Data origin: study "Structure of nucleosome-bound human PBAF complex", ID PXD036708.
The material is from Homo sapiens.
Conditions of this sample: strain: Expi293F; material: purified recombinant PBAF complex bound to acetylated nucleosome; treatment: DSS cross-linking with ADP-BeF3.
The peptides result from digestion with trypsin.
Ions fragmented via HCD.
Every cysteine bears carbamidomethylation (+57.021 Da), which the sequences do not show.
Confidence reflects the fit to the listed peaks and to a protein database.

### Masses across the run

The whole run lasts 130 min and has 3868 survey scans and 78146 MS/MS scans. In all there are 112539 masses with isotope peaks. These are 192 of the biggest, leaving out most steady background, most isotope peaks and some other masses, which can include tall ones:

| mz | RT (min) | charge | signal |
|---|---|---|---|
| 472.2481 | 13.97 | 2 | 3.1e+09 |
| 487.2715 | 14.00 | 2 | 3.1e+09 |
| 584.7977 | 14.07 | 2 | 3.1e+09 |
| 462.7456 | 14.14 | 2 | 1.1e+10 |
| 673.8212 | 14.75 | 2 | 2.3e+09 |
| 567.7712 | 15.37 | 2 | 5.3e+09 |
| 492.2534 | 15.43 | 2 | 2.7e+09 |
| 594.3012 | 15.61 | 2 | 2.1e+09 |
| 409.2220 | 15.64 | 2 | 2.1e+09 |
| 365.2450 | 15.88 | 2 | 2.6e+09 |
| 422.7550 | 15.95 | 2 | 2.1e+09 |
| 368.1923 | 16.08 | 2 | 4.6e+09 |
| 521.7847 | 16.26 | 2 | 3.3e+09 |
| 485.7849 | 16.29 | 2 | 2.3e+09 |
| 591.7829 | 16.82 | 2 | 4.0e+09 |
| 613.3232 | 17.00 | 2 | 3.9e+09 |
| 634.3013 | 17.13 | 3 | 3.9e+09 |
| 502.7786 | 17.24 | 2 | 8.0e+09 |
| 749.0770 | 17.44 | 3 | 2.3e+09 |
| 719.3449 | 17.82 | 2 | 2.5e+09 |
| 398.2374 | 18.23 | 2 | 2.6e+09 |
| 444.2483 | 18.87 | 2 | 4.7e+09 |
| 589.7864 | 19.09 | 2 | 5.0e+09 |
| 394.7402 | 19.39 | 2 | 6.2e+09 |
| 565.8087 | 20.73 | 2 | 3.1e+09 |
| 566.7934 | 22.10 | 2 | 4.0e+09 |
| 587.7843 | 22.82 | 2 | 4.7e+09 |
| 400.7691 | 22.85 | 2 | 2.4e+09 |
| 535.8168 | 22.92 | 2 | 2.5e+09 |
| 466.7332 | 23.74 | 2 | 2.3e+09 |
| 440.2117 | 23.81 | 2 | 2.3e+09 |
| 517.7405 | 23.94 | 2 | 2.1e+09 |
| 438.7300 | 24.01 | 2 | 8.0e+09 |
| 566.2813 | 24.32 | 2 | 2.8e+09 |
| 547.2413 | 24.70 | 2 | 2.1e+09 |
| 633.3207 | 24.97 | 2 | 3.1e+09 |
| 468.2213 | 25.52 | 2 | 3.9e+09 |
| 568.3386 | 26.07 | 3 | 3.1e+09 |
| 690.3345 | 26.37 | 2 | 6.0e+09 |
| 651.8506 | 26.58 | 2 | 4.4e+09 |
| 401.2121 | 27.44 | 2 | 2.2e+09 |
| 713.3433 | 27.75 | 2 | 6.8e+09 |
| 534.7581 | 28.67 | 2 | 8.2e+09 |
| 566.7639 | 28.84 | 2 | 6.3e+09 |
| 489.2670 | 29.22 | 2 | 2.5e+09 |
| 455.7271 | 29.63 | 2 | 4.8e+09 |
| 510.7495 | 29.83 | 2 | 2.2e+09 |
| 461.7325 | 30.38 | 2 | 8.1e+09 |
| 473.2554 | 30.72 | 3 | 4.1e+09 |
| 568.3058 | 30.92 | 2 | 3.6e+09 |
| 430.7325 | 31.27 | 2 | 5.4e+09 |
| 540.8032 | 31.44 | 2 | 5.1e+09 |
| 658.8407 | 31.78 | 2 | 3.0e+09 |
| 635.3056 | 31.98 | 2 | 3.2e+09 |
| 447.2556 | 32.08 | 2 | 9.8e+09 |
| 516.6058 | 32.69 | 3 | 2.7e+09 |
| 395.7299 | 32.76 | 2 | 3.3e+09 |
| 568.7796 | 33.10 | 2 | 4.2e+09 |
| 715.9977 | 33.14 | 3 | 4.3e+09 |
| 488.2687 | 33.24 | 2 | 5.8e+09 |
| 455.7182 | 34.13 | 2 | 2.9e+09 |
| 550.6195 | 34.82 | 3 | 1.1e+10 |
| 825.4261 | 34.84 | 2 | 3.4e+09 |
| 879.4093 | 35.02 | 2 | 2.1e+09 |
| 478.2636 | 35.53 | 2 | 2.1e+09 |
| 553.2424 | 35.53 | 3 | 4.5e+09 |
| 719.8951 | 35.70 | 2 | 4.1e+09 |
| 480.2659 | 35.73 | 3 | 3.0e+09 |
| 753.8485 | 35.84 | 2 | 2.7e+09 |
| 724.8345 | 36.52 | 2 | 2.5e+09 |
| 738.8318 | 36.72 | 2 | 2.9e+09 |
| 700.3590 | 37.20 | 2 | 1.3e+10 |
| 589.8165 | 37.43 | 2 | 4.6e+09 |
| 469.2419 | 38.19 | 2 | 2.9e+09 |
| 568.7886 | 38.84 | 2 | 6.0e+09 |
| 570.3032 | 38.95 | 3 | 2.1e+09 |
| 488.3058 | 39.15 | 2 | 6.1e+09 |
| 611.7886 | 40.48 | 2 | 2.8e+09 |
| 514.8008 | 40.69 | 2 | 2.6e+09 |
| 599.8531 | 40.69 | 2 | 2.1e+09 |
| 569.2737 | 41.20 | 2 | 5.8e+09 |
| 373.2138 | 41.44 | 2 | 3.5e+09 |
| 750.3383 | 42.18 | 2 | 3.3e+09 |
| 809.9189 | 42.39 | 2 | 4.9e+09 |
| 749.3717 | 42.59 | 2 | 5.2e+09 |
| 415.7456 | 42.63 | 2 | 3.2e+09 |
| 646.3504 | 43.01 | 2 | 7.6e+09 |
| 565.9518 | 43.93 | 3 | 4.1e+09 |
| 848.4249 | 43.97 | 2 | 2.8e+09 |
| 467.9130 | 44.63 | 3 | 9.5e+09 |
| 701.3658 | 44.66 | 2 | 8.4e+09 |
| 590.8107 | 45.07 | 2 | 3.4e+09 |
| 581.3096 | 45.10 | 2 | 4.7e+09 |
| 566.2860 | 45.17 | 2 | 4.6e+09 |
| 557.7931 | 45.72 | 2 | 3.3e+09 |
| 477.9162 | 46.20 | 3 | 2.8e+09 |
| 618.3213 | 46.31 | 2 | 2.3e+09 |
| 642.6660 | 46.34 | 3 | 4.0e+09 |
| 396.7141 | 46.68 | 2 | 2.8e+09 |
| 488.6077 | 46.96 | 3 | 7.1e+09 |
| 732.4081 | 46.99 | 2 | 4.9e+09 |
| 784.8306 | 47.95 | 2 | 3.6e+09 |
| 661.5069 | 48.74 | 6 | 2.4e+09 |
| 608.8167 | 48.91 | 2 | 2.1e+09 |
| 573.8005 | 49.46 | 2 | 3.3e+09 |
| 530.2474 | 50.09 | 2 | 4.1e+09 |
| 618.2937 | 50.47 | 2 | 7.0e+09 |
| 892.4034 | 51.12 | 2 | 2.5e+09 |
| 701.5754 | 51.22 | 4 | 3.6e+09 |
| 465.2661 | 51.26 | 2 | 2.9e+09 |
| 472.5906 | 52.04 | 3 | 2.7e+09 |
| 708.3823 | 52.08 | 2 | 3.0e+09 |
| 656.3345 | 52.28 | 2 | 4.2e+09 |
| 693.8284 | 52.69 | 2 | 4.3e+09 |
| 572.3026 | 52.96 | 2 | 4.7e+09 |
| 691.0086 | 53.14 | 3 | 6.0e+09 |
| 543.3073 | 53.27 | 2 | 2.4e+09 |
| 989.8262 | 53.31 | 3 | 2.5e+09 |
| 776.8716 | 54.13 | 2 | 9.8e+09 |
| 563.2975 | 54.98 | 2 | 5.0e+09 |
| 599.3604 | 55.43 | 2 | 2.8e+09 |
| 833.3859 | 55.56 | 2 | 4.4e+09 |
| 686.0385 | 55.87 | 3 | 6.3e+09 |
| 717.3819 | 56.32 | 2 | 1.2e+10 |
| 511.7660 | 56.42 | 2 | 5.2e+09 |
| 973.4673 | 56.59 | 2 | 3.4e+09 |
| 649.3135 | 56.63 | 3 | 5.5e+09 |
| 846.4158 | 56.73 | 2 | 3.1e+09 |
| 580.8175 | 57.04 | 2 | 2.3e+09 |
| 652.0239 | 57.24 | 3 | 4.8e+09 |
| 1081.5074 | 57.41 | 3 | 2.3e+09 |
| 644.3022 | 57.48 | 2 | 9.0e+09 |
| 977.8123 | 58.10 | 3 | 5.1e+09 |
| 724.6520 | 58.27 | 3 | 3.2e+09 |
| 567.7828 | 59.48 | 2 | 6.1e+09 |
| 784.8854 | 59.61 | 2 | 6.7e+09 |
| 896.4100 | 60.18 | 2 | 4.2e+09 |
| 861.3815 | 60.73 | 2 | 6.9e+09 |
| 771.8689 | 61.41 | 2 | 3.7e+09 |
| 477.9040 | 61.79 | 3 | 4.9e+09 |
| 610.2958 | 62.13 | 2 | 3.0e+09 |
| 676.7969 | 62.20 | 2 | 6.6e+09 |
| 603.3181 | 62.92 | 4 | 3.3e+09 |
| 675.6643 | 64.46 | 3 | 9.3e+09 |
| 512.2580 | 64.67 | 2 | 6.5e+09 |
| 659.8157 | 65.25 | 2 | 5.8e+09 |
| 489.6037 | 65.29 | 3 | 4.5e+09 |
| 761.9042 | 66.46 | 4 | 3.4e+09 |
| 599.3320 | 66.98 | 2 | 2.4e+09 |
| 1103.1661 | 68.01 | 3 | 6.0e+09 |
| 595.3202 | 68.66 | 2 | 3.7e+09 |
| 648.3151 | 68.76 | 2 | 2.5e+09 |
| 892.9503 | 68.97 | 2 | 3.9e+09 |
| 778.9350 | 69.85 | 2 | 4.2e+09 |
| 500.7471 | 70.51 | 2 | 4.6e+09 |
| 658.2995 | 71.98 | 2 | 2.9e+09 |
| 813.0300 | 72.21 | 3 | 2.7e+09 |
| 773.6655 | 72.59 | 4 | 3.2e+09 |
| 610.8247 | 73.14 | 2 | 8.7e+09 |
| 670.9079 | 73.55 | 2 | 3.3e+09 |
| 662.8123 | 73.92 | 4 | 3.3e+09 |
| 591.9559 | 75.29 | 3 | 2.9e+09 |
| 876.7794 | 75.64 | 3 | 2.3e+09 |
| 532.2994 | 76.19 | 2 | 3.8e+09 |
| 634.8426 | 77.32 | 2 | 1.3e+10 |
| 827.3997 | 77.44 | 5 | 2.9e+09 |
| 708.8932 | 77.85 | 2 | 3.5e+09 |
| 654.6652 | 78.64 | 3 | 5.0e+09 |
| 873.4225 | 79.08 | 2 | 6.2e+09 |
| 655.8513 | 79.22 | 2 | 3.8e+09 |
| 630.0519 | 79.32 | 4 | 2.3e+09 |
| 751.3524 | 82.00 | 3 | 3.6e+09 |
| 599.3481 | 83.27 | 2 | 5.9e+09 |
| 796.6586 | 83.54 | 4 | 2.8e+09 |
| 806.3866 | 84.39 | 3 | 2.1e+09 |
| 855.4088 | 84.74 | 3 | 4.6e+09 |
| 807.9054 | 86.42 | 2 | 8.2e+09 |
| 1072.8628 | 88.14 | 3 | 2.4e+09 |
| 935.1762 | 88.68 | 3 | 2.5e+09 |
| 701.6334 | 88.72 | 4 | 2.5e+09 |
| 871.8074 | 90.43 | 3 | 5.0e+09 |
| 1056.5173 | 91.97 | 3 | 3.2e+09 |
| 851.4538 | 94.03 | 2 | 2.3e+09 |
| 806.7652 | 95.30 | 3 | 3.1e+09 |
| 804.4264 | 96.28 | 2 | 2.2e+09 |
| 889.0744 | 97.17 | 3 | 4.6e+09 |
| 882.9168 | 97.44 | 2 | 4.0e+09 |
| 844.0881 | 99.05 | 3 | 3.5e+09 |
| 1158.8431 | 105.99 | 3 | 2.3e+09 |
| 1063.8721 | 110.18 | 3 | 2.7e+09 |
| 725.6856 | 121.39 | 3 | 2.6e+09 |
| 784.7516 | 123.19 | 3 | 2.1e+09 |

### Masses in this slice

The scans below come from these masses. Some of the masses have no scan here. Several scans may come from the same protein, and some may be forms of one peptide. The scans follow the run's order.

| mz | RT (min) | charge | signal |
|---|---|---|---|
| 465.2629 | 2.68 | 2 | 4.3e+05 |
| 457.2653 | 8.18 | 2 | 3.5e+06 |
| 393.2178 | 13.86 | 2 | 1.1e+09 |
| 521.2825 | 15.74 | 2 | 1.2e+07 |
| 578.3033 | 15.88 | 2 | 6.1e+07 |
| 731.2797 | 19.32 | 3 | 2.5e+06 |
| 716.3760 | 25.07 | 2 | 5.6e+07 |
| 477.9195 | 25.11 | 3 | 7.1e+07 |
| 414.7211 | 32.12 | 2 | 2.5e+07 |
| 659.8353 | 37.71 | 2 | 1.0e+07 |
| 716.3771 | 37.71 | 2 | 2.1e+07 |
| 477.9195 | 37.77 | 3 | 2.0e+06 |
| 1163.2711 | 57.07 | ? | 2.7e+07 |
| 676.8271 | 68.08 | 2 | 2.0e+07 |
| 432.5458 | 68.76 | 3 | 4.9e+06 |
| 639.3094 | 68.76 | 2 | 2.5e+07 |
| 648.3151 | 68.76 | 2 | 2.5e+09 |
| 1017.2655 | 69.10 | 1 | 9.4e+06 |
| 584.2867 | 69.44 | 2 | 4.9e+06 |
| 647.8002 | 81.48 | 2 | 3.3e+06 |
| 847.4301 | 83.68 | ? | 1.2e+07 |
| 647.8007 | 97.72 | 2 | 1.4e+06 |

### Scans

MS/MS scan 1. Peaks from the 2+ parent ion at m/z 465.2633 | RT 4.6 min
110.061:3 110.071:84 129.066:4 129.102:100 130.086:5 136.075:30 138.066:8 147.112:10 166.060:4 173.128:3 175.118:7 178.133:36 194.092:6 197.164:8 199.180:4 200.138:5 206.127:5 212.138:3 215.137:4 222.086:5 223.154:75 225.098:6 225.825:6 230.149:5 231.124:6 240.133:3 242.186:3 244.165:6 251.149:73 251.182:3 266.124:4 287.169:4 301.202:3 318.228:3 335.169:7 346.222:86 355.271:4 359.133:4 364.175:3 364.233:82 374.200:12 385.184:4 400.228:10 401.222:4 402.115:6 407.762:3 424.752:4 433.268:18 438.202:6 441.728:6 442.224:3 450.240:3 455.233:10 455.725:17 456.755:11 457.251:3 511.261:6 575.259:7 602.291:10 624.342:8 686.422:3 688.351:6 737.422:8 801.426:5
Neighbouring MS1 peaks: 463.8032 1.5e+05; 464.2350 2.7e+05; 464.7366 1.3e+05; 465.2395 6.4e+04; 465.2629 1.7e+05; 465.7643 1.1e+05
Annotation: -
Top hit: no confident match

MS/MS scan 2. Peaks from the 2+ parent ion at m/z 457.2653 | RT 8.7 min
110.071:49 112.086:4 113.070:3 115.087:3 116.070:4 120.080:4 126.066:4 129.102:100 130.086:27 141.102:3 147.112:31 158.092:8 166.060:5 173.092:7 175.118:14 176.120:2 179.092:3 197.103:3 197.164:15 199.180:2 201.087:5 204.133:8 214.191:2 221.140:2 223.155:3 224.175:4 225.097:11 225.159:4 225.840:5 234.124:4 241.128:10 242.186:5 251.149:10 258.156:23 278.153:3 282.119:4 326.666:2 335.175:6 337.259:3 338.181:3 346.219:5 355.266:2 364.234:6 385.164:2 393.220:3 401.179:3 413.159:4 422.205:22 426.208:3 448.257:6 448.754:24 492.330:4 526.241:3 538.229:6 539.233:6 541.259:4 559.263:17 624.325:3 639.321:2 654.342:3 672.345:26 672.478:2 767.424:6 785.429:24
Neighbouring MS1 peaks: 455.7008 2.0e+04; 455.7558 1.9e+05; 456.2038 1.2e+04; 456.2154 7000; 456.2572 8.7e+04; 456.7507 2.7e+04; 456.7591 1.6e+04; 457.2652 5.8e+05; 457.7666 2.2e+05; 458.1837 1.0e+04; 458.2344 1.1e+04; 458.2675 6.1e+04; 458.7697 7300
Annotation:
129.10  y1-H2O
110.07  Imm-H
147.11  y1
130.09  y1-NH3
672.35  y6
448.75  p-NH3++
785.43  y7
422.21  y4
559.26  y5
225.10  int. HS
251.15  int. LH
364.23  int. LLH
448.26  p-H2O++
767.42  b7
335.18  y3
242.19  b2
225.16  b2-NH3
413.16  int. HSGM
541.26  y5-H2O
492.33  b4
282.12  int. HSG
224.18  b2-H2O
278.15  y2
223.16  int. LH-CO
338.18  int. LHS
393.22  y7++
654.34  y6-H2O
337.26  b3-H2O
197.10  int. HS-CO
214.19  a2
355.27  b3
Top hit: KLLHSGMK, 0.99

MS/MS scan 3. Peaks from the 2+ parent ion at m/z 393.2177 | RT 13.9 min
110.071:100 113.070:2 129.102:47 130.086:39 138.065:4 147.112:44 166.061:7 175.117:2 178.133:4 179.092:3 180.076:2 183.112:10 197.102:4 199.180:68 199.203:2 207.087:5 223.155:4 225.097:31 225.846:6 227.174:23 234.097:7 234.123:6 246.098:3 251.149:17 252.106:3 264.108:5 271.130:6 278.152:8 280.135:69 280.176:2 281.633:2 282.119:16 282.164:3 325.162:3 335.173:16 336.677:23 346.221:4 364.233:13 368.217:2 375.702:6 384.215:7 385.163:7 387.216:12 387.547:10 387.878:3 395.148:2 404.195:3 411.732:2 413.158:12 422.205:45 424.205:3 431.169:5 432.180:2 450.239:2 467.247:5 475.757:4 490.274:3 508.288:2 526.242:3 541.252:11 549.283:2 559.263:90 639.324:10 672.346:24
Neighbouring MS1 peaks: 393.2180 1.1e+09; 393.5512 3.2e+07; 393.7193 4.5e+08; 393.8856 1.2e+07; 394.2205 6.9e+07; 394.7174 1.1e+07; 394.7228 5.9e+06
Against scan 2, this peptide measures about 128.10 Da lighter. Shared peaks include scan 2's y1, y2, y3, y4, y5 and y6. Shifted by that mass: scan 2's b3 to 227.17 (b2 here), b4 to 364.23 (b3 here), b7 to 639.32 (b6 here).
Annotation:
110.07  Imm-H
559.26  y5
280.14  y5++
199.18  a2
129.10  y1-H2O
422.21  y4
147.11  y1
130.09  y1-NH3
225.10  int. HS
672.35  y6
227.17  b2
336.68  y6++
251.15  int. LH
282.12  int. HSG
335.17  y3
364.23  b3
413.16  int. HSGM
541.25  y5-H2O
639.32  b6
278.15  y2
384.22  p-H2O++
271.13  y5-H2O++
207.09  int. HS-H2O
264.11  int. HSG-H2O
197.10  int. HS-CO
223.16  int. LH-CO
346.22  b3-H2O
490.27  b5-H2O
404.20  y4-H2O
508.29  b5
Top hit: LLHSGMK, 0.99

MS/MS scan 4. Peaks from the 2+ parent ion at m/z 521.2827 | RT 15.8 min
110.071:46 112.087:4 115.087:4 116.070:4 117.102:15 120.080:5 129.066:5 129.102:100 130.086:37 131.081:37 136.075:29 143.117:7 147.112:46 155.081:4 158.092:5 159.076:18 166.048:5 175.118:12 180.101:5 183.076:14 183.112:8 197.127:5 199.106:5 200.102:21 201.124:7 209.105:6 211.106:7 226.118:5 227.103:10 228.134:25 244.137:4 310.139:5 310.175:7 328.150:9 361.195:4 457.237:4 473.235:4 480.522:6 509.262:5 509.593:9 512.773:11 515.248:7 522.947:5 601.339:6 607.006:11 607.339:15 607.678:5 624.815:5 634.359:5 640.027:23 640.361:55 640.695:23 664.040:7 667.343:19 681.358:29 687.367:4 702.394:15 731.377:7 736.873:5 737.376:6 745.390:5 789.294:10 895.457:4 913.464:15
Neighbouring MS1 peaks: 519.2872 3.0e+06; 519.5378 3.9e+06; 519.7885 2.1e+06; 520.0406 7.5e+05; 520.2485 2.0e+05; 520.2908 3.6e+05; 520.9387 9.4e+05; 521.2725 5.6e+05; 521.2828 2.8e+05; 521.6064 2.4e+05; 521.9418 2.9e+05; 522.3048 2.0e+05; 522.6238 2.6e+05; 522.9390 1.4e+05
Annotation:
129.10  y1-H2O
147.11  y1
130.09  y1-NH3
136.08  Imm-Y
913.46  y7
512.77  p-NH3++
310.18  y2
895.46  b7
457.24  y7++
473.24  y3
687.37  y5
Top hit: KPETIYYK, 0.98

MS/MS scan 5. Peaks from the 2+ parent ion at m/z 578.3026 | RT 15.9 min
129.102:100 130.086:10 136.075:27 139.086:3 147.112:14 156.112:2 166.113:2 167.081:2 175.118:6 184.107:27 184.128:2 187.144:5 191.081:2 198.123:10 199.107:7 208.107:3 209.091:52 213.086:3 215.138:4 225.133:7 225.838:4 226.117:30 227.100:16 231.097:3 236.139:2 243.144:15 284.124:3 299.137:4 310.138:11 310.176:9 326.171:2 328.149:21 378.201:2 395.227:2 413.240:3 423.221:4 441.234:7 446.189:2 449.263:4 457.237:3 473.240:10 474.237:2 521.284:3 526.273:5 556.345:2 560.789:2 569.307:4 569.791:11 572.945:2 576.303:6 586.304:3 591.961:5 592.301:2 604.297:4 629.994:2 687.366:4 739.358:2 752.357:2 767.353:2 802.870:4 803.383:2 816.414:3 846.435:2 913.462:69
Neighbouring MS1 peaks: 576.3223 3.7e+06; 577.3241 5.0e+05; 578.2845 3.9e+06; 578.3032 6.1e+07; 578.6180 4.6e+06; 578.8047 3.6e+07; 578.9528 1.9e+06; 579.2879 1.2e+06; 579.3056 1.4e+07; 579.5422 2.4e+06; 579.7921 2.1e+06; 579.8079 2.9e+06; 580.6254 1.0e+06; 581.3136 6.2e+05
Compared with scan 4, this peptide measures about 114.04 Da heavier. The peaks in common include that scan's y1, y2, y3, y5, y7 and y7++.
Annotation:
129.10  y1-H2O
913.46  y7
226.12  b2-NH3
136.08  Imm-Y
328.15  int. PET
243.14  b2
147.11  y1
569.79  p-NH3++
310.14  int. PET-H2O
130.09  y1-NH3
473.24  y3
310.18  y2
441.23  int. PETI
225.13  b2-H2O
604.30  int. PETIY
687.37  y5
569.31  p-H2O++
816.41  y6
521.28  y8++
457.24  y7++
378.20  int. TIY
846.44  b7
Top hit: NKPETIYYK, 0.99

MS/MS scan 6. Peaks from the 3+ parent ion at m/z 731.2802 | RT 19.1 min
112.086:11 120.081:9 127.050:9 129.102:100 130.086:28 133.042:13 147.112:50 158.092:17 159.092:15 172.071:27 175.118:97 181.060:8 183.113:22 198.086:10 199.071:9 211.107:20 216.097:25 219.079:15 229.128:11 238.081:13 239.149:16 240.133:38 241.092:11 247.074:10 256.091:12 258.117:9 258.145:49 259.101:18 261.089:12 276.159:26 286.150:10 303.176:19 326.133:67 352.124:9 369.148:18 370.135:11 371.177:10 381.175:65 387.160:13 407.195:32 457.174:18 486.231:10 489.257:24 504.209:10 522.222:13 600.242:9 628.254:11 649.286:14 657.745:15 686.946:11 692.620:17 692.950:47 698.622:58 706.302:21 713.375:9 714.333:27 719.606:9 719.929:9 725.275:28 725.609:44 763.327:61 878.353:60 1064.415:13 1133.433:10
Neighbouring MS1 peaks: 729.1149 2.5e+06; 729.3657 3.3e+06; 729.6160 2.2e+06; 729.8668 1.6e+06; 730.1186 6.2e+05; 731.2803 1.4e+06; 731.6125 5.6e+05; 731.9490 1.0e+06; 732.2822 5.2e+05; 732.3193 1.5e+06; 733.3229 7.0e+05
Annotation:
175.12  y1
763.33  y6
878.35  y7
698.62  p-H3PO4+++
725.61  p-NH3+++
240.13  b2-NH3
725.28  p-H2O+++
489.26  y3
706.30  y5
303.18  y2
158.09  y1-NH3
239.15  b2-H2O
159.09  Imm-W
657.75  b12++
649.29  y4
1064.42  y9
133.04  Imm-C(cam)
112.09  Imm-R-NH3
628.25  b6-NH3
286.15  y2-NH3
1133.43  y10-H3PO4
120.08  b2-H2O++
Top hit: QKDGTDTSQS(ph)GEDGGCWQR, 0.60; else QKDGTDTS(ph)QSGEDGGCWQR, 0.25; else QKDGTDT(ph)SQSGEDGGCWQR, 0.10
Same sequence; the site is what is uncertain.

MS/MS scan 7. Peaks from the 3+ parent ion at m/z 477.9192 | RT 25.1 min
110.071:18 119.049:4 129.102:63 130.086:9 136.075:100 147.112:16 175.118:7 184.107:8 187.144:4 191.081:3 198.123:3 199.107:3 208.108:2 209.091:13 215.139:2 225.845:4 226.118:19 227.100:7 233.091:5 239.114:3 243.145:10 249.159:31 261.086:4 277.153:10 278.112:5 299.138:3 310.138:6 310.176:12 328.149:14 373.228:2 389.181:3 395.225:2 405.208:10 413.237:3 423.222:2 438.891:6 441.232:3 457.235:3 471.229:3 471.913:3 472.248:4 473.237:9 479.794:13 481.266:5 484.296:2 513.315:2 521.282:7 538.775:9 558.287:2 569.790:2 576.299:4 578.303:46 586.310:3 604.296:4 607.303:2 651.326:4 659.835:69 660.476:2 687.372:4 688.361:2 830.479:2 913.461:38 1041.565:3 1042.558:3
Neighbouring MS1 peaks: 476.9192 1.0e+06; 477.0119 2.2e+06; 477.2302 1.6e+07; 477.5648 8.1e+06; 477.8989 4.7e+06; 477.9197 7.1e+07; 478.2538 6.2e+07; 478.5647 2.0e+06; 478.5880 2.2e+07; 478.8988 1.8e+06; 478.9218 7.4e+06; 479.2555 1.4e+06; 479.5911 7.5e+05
Compared with scan 5, the neutral mass is about 276.15 Da heavier. The peaks in common include scan 5's y1, y2, y3, y5, y7, y7++ and y8++.
Annotation:
136.08  Imm-Y
659.84  y10++
129.10  y1-H2O
578.30  y9++
913.46  y7
249.16  a2
147.11  y1
328.15  int. PET
209.09  int. PE-H2O
310.18  y2
243.15  int. NK
277.15  b2
473.24  y3
130.09  y1-NH3
227.10  int. PE
521.28  y8++
310.14  int. PET-H2O
278.11  int. YN
604.30  int. PETIY
687.37  y5
472.25  p-NH3+++
187.14  int. TI-CO
651.33  y10-NH3++
441.23  int. PETI
457.24  y7++
199.11  int. PE-CO
471.91  p-H2O+++
1041.57  y8
569.79  y9-NH3++
215.14  int. TI
Top hit: IYNKPETIYYK, 0.99

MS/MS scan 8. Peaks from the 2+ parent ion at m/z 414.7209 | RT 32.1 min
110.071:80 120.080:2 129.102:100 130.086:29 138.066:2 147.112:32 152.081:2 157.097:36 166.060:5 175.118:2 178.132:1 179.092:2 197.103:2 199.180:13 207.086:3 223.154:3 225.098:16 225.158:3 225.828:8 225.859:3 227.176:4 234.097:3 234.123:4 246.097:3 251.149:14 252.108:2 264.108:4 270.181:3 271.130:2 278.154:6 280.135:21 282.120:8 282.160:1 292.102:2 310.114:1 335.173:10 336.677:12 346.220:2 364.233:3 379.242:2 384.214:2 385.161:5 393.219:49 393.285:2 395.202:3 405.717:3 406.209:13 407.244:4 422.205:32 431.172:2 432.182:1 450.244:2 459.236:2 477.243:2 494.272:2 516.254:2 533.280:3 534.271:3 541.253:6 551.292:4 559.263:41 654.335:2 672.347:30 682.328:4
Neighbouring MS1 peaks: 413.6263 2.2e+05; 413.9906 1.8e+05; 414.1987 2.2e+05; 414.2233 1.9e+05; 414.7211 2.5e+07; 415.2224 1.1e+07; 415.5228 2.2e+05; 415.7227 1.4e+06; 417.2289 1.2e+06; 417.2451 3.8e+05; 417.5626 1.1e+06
Relative to scan 3, this peptide measures about 43.01 Da heavier. The peaks in common include scan 3's y1, y2, y3, y4, y5, y5++, y6 and y6++. Moved by the same mass: scan 3's b2 to 270.18, b5 to 551.29, b6 to 682.33.
Annotation:
129.10  a1
110.07  Imm-H
559.26  y5
157.10  b1
147.11  y1
422.21  y4
672.35  y6
130.09  y1-NH3
280.14  y5++
225.10  int. HS
251.15  int. LH
406.21  p-NH3++
336.68  y6++
335.17  y3
282.12  int. HSG
541.25  y5-H2O
278.15  y2
682.33  b6
551.29  b5
264.11  int. HSG-H2O
223.15  int. LH-CO
533.28  b5-H2O
207.09  int. HS-H2O
405.72  p-H2O++
270.18  b2
395.20  int. LHSG
494.27  b4
197.10  int. HS-CO
654.34  y6-H2O
271.13  y5-H2O++
379.24  a3
Top hit: (carb)-LLHSGMK, 0.90

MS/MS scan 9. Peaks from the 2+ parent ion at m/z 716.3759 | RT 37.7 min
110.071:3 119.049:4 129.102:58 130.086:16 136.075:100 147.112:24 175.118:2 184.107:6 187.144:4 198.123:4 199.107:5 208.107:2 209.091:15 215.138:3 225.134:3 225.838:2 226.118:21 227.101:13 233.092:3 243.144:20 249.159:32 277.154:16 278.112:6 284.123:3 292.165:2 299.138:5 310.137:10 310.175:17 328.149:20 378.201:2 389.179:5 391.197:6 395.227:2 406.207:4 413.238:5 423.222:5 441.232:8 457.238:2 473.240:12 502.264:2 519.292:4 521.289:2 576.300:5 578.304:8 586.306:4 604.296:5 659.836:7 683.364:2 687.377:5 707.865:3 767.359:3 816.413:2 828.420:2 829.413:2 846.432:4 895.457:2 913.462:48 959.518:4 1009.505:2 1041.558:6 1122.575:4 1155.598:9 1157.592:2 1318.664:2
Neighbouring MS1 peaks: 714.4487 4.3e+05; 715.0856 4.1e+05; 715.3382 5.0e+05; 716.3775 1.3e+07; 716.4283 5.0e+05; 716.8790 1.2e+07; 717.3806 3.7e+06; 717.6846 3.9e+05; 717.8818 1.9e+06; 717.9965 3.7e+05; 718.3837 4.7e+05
The same neutral mass as scan 7, in a different charge state, but 13 min later. Shared peaks include scan 7's y1, y2, y3, y7, y7++, y8, y9++ and y10++.
Annotation:
136.08  Imm-Y
129.10  y1-H2O
913.46  y7
249.16  a2
147.11  y1
328.15  int. PET
243.14  int. NK
310.18  y2
130.09  y1-NH3
277.15  b2
209.09  int. PE-H2O
227.10  int. PE
473.24  y3
310.14  int. PET-H2O
1155.60  y9
578.30  y9++
441.23  int. PETI
659.84  y10++
278.11  int. YN
391.20  b3
1041.56  y8
199.11  int. PE-CO
604.30  int. PETIY
959.52  b8
187.14  int. TI-CO
846.43  b7
406.21  int. YNK
519.29  b4
1122.58  b9
215.14  int. TI
707.87  p-NH3++
767.36  int. PETIYY
457.24  y7++
895.46  y7-H2O
502.26  b4-NH3
816.41  y6
292.17  y2-H2O
378.20  int. TIY
828.42  b7-H2O
829.41  b7-NH3
1318.66  y10
Top hit: IYNKPETIYYK, 0.99

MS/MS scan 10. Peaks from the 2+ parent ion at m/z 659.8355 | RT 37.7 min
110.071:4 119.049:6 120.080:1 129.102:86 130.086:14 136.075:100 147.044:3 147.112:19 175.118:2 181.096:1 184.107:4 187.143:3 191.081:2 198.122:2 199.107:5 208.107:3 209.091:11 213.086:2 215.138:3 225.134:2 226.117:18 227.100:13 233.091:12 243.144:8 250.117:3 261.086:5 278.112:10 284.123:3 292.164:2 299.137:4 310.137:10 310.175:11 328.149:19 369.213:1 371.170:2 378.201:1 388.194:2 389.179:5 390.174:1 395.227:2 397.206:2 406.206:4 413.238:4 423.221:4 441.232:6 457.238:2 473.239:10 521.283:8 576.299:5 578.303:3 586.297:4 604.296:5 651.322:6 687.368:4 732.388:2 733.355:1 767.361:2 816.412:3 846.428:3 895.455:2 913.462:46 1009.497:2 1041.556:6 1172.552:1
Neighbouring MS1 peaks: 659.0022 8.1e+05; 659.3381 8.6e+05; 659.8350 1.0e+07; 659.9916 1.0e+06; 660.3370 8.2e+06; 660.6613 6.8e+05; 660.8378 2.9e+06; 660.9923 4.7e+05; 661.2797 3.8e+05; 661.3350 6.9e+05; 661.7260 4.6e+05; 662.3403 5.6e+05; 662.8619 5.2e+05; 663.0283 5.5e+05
Relative to scan 7, the neutral mass is about 113.08 Da lighter. Recurring here: that scan's y2, y3, y5, y7, y7++, y8, y8++ and y9++.
Annotation:
136.08  Imm-Y
129.10  y1-H2O
913.46  y7
147.11  y1
328.15  int. PET
130.09  y1-NH3
227.10  int. PE
310.18  y2
209.09  int. PE-H2O
310.14  int. PET-H2O
473.24  y3
278.11  b2
243.14  int. NK
521.28  y8++
651.32  p-NH3++
441.23  int. PETI
1041.56  y8
389.18  b3-NH3
199.11  int. PE-CO
261.09  b2-NH3
604.30  int. PETIY
406.21  b3
687.37  y5
187.14  int. TI-CO
578.30  y9++
846.43  b7
816.41  y6
250.12  a2
215.14  int. TI
1009.50  b8
767.36  int. PETIYY
895.46  y7-H2O
292.16  y2-H2O
388.19  b3-H2O
457.24  y7++
378.20  int. TIY
733.36  b6
1172.55  b9
Top hit: YNKPETIYYK, 0.99

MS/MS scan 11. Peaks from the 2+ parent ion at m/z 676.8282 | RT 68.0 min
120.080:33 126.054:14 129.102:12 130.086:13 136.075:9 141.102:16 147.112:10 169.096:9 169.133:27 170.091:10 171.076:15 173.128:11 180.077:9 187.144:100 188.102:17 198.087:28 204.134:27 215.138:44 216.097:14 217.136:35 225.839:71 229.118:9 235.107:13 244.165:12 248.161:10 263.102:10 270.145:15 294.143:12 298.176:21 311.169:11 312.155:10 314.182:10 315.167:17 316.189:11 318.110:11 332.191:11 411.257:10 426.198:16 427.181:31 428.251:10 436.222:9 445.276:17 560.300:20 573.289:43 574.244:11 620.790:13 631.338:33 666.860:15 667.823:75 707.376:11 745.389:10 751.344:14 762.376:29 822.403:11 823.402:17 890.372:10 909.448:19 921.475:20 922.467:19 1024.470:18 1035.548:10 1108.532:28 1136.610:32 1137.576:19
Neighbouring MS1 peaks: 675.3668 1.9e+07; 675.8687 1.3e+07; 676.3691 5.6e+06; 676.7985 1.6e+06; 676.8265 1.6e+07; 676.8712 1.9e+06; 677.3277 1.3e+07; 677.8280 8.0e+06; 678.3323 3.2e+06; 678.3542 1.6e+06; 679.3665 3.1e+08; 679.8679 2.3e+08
Annotation: -
Top hit: unassigned

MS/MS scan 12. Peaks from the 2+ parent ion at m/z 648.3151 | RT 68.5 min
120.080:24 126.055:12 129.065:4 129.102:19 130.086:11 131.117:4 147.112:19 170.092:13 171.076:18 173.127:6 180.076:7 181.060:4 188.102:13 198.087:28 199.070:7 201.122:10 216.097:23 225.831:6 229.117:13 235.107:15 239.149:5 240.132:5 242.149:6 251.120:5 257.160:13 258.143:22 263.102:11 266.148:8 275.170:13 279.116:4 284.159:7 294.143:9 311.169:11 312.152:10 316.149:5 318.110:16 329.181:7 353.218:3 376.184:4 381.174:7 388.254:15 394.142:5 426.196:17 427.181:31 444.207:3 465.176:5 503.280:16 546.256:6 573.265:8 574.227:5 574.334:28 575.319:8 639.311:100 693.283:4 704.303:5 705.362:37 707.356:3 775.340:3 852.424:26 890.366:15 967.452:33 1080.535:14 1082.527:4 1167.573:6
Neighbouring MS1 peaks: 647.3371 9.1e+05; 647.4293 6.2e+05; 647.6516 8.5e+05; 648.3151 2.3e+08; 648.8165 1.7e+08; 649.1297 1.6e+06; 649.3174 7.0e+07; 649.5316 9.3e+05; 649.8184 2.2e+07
Annotation:
639.31  p-H2O++
705.36  y6
967.45  y8
427.18  b4-NH3
198.09  b2-H2O
852.42  y7
120.08  Imm-F
216.10  b2
258.14  y2-NH3
147.11  y1
129.10  y1-H2O
426.20  b4-H2O
503.28  y4
318.11  int. MAD
235.11  int. DF-CO
388.25  y3
890.37  b8-H2O
1080.54  y9
188.10  a2
275.17  y2
229.12  int. ID
257.16  y2-H2O
263.10  int. DF
130.09  y1-NH3
311.17  b3-H2O
201.12  int. SI
312.15  b3-NH3
573.27  b5-H2O
199.07  b2-NH3
329.18  b3
173.13  int. SI-CO
1167.57  y10
242.15  int. LQ
704.30  b6-H2O
251.12  int. FM-CO
394.14  int. DFM
465.18  int. DFMA
316.15  int. SID
279.12  int. FM
376.18  int. IDF
775.34  b7-H2O
444.21  b4
Top hit: QSIDFMADLQK, 0.99

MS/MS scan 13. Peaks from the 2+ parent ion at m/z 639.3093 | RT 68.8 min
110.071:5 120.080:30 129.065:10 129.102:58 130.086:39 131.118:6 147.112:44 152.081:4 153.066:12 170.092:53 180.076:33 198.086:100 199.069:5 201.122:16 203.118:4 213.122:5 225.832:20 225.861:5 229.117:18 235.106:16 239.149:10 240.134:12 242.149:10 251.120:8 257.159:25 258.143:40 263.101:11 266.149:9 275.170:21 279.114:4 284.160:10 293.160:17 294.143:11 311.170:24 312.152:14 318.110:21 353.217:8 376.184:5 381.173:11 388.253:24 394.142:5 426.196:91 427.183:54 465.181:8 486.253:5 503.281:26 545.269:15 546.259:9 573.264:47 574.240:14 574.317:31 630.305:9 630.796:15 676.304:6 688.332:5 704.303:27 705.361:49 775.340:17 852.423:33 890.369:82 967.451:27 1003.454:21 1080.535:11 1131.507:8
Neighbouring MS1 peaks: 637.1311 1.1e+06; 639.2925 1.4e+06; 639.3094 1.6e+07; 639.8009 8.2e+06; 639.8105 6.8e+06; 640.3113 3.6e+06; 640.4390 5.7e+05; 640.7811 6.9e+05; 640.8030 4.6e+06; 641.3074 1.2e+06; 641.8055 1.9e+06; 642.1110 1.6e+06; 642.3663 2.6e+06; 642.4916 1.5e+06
Against scan 12, the neutral mass is about 18.01 Da lighter. Recurring here: that scan's y1, y2, y3, y4, y6, y7, y8 and y9. Moved by the same mass: that scan's b2 to 198.09, b3 to 311.17, b4 to 426.20.
Annotation:
198.09  b2
426.20  b4
890.37  b8
129.10  y1-H2O
170.09  a2
705.36  y6
573.26  b5
147.11  y1
258.14  y2-NH3
130.09  y1-NH3
180.08  b2-H2O
852.42  y7
574.32  y5
120.08  Imm-F
704.30  b6
967.45  y8
503.28  y4
257.16  y2-H2O
311.17  b3
388.25  y3
318.11  int. MAD
1003.45  b9
275.17  y2
229.12  int. ID
293.16  b3-H2O
775.34  b7
235.11  int. DF-CO
201.12  int. ID-CO
630.80  p-NH3++
545.27  a5
1080.54  y9
263.10  int. DF
294.14  b3-NH3
242.15  int. LQ
630.31  p-H2O++
1131.51  b10
251.12  int. FM-CO
465.18  int. DFMA
676.30  a6
394.14  int. DFM
688.33  y6-NH3
486.25  y4-NH3
376.18  int. IDF
279.11  int. FM
Top hit: QS(-h2o)IDFMADLQK, 0.90

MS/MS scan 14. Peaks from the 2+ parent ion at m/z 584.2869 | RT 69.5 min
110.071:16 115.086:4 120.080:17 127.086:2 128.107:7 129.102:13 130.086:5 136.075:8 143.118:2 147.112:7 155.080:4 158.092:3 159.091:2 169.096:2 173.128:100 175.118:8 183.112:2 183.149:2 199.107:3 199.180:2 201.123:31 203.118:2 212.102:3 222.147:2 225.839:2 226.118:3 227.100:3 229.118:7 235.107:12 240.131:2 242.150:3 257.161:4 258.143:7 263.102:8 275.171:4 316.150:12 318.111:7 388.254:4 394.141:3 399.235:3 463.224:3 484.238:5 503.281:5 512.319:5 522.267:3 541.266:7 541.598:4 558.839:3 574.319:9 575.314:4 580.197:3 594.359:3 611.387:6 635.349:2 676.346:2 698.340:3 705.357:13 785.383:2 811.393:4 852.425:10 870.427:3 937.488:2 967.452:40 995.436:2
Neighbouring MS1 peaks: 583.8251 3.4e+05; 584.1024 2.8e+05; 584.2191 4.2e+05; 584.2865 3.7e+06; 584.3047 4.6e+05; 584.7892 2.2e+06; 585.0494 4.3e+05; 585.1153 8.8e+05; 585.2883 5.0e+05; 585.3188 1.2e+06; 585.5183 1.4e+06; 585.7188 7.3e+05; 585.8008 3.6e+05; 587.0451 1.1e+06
Relative to scan 12, this peptide measures about 128.06 Da lighter. Recurring here: scan 12's y1, y2, y3, y4, y6, y7 and y8. Shifted by that mass: that scan's b3 to 201.12 (b2 here), b4 to 316.15 (b3 here).
Annotation:
173.13  a2
967.45  y8
201.12  b2
120.08  Imm-F
129.10  y1-H2O
705.36  y6
316.15  b3
235.11  int. DF-CO
852.43  y7
574.32  y5
263.10  int. DF
258.14  y2-NH3
147.11  y1
229.12  int. ID
318.11  int. MAD
503.28  y4
130.09  y1-NH3
275.17  y2
257.16  y2-H2O
388.25  y3
394.14  int. DFM
463.22  b4
242.15  int. LQ
183.11  b2-H2O
Top hit: SIDFMADLQK, 0.99

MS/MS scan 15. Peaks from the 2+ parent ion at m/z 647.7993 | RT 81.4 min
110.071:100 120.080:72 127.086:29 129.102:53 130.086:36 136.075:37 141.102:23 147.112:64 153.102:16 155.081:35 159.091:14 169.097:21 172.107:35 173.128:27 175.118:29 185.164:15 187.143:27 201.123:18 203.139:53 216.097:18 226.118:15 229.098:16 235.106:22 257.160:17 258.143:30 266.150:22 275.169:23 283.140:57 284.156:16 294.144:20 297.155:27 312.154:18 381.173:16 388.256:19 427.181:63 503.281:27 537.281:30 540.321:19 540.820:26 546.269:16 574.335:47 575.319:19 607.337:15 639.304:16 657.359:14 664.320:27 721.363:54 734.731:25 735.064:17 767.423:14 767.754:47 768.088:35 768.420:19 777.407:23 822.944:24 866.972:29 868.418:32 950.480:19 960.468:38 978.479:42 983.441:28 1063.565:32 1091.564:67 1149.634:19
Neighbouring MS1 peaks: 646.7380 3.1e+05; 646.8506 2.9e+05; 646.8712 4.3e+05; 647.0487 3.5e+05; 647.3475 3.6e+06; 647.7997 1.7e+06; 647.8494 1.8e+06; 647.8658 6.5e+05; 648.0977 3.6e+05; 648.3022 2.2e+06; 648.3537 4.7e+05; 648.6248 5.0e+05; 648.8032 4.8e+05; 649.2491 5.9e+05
Relative to scan 12, the neutral mass is about 1.03 Da lighter. Shared peaks include that scan's y1, y2, y3 and y4.
Annotation:
120.08  Imm-F
147.11  y1
427.18  b4
721.36  y6
129.10  y1-H2O
130.09  y1-NH3
868.42  y7
258.14  y2-NH3
983.44  y8
503.28  y4
275.17  y2
294.14  b3-H2O
388.26  y3
312.15  b3
257.16  y2-H2O
284.16  a3
Top hit: (pyro)-QSIDFM(ox)ADLQK, 0.99

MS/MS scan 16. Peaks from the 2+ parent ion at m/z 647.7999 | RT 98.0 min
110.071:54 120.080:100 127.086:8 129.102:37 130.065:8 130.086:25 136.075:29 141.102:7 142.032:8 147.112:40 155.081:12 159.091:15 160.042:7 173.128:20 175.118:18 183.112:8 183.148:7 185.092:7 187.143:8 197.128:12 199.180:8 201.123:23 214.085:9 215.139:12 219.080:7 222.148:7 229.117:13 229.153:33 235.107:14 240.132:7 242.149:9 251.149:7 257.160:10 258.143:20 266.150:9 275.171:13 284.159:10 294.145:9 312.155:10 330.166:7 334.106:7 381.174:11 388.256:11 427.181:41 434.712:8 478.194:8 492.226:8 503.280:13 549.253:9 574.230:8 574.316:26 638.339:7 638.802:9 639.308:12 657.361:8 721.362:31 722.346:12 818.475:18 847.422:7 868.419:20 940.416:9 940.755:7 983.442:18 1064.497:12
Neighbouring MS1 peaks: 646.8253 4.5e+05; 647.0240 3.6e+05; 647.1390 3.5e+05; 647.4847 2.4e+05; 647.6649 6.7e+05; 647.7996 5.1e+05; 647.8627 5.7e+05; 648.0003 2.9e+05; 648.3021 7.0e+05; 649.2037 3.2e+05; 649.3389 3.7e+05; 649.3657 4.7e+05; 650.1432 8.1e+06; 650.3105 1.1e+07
Same precursor as scan 15, but 17 min later. Shared peaks include that scan's b4, y1, y2, y3, y4, y6, y7 and y8.
Annotation:
120.08  Imm-F
427.18  b4
147.11  y1
129.10  y1-H2O
721.36  y6
574.32  y5
130.09  y1-NH3
201.12  int. SI
173.13  int. SI-CO
868.42  y7
258.14  y2-NH3
983.44  y8
503.28  y4
275.17  y2
229.12  int. ID
639.31  p-H2O++ M+1
388.26  y3
257.16  y2-H2O
312.16  b3
284.16  a3
294.15  b3-H2O
638.80  p-H2O++
242.15  int. LQ
492.23  y8++
434.71  y7++
183.11  int. SI-H2O
334.11  int. M(ox)AD
219.08  int. M(ox)A
Top hit: (pyro)-QSIDFM(ox)ADLQK, 0.99

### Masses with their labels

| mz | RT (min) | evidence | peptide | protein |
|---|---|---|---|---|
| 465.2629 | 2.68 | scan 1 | no label | - |
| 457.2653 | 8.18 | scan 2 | KLLHSGMK | BRD7 |
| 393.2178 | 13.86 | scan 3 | LLHSGMK | BRD7 |
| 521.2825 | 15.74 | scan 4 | KPETIYYK | BRD7 |
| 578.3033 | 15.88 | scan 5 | NKPETIYYK | BRD7 |
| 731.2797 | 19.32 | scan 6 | QKDGTDTSQS(ph)GEDGGCWQR (site uncertain) | BRD7 |
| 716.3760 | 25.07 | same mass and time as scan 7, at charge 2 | IYNKPETIYYK | BRD7 |
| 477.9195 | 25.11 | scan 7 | IYNKPETIYYK | BRD7 |
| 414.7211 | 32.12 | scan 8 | (carb)-LLHSGMK | BRD7 |
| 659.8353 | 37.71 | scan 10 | YNKPETIYYK | BRD7 |
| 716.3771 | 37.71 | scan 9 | IYNKPETIYYK | BRD7 |
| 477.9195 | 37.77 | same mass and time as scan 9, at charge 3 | IYNKPETIYYK | BRD7 |
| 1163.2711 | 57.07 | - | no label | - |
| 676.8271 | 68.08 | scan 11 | no label | - |
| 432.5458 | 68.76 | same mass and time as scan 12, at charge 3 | QSIDFMADLQK | BRD7 |
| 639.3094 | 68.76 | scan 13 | QS(-h2o)IDFMADLQK | BRD7 |
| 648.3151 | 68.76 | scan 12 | QSIDFMADLQK | BRD7 |
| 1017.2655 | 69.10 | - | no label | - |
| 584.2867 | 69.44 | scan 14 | SIDFMADLQK | BRD7 |
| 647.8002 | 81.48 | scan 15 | (pyro)-QSIDFM(ox)ADLQK | BRD7 |
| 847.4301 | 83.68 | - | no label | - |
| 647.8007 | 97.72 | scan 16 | (pyro)-QSIDFM(ox)ADLQK | BRD7 |

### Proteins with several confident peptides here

- Scans 2, 3, 4, 5, 6, 7, 8, 9, 10, 12, 13, 14, 15 and 16: 9 peptides of Bromodomain-containing protein 7 (BRD7, Q9NPI1). These scans cover residues 209-219, 223-230, 242-252 and 256-274 of its 651 residues.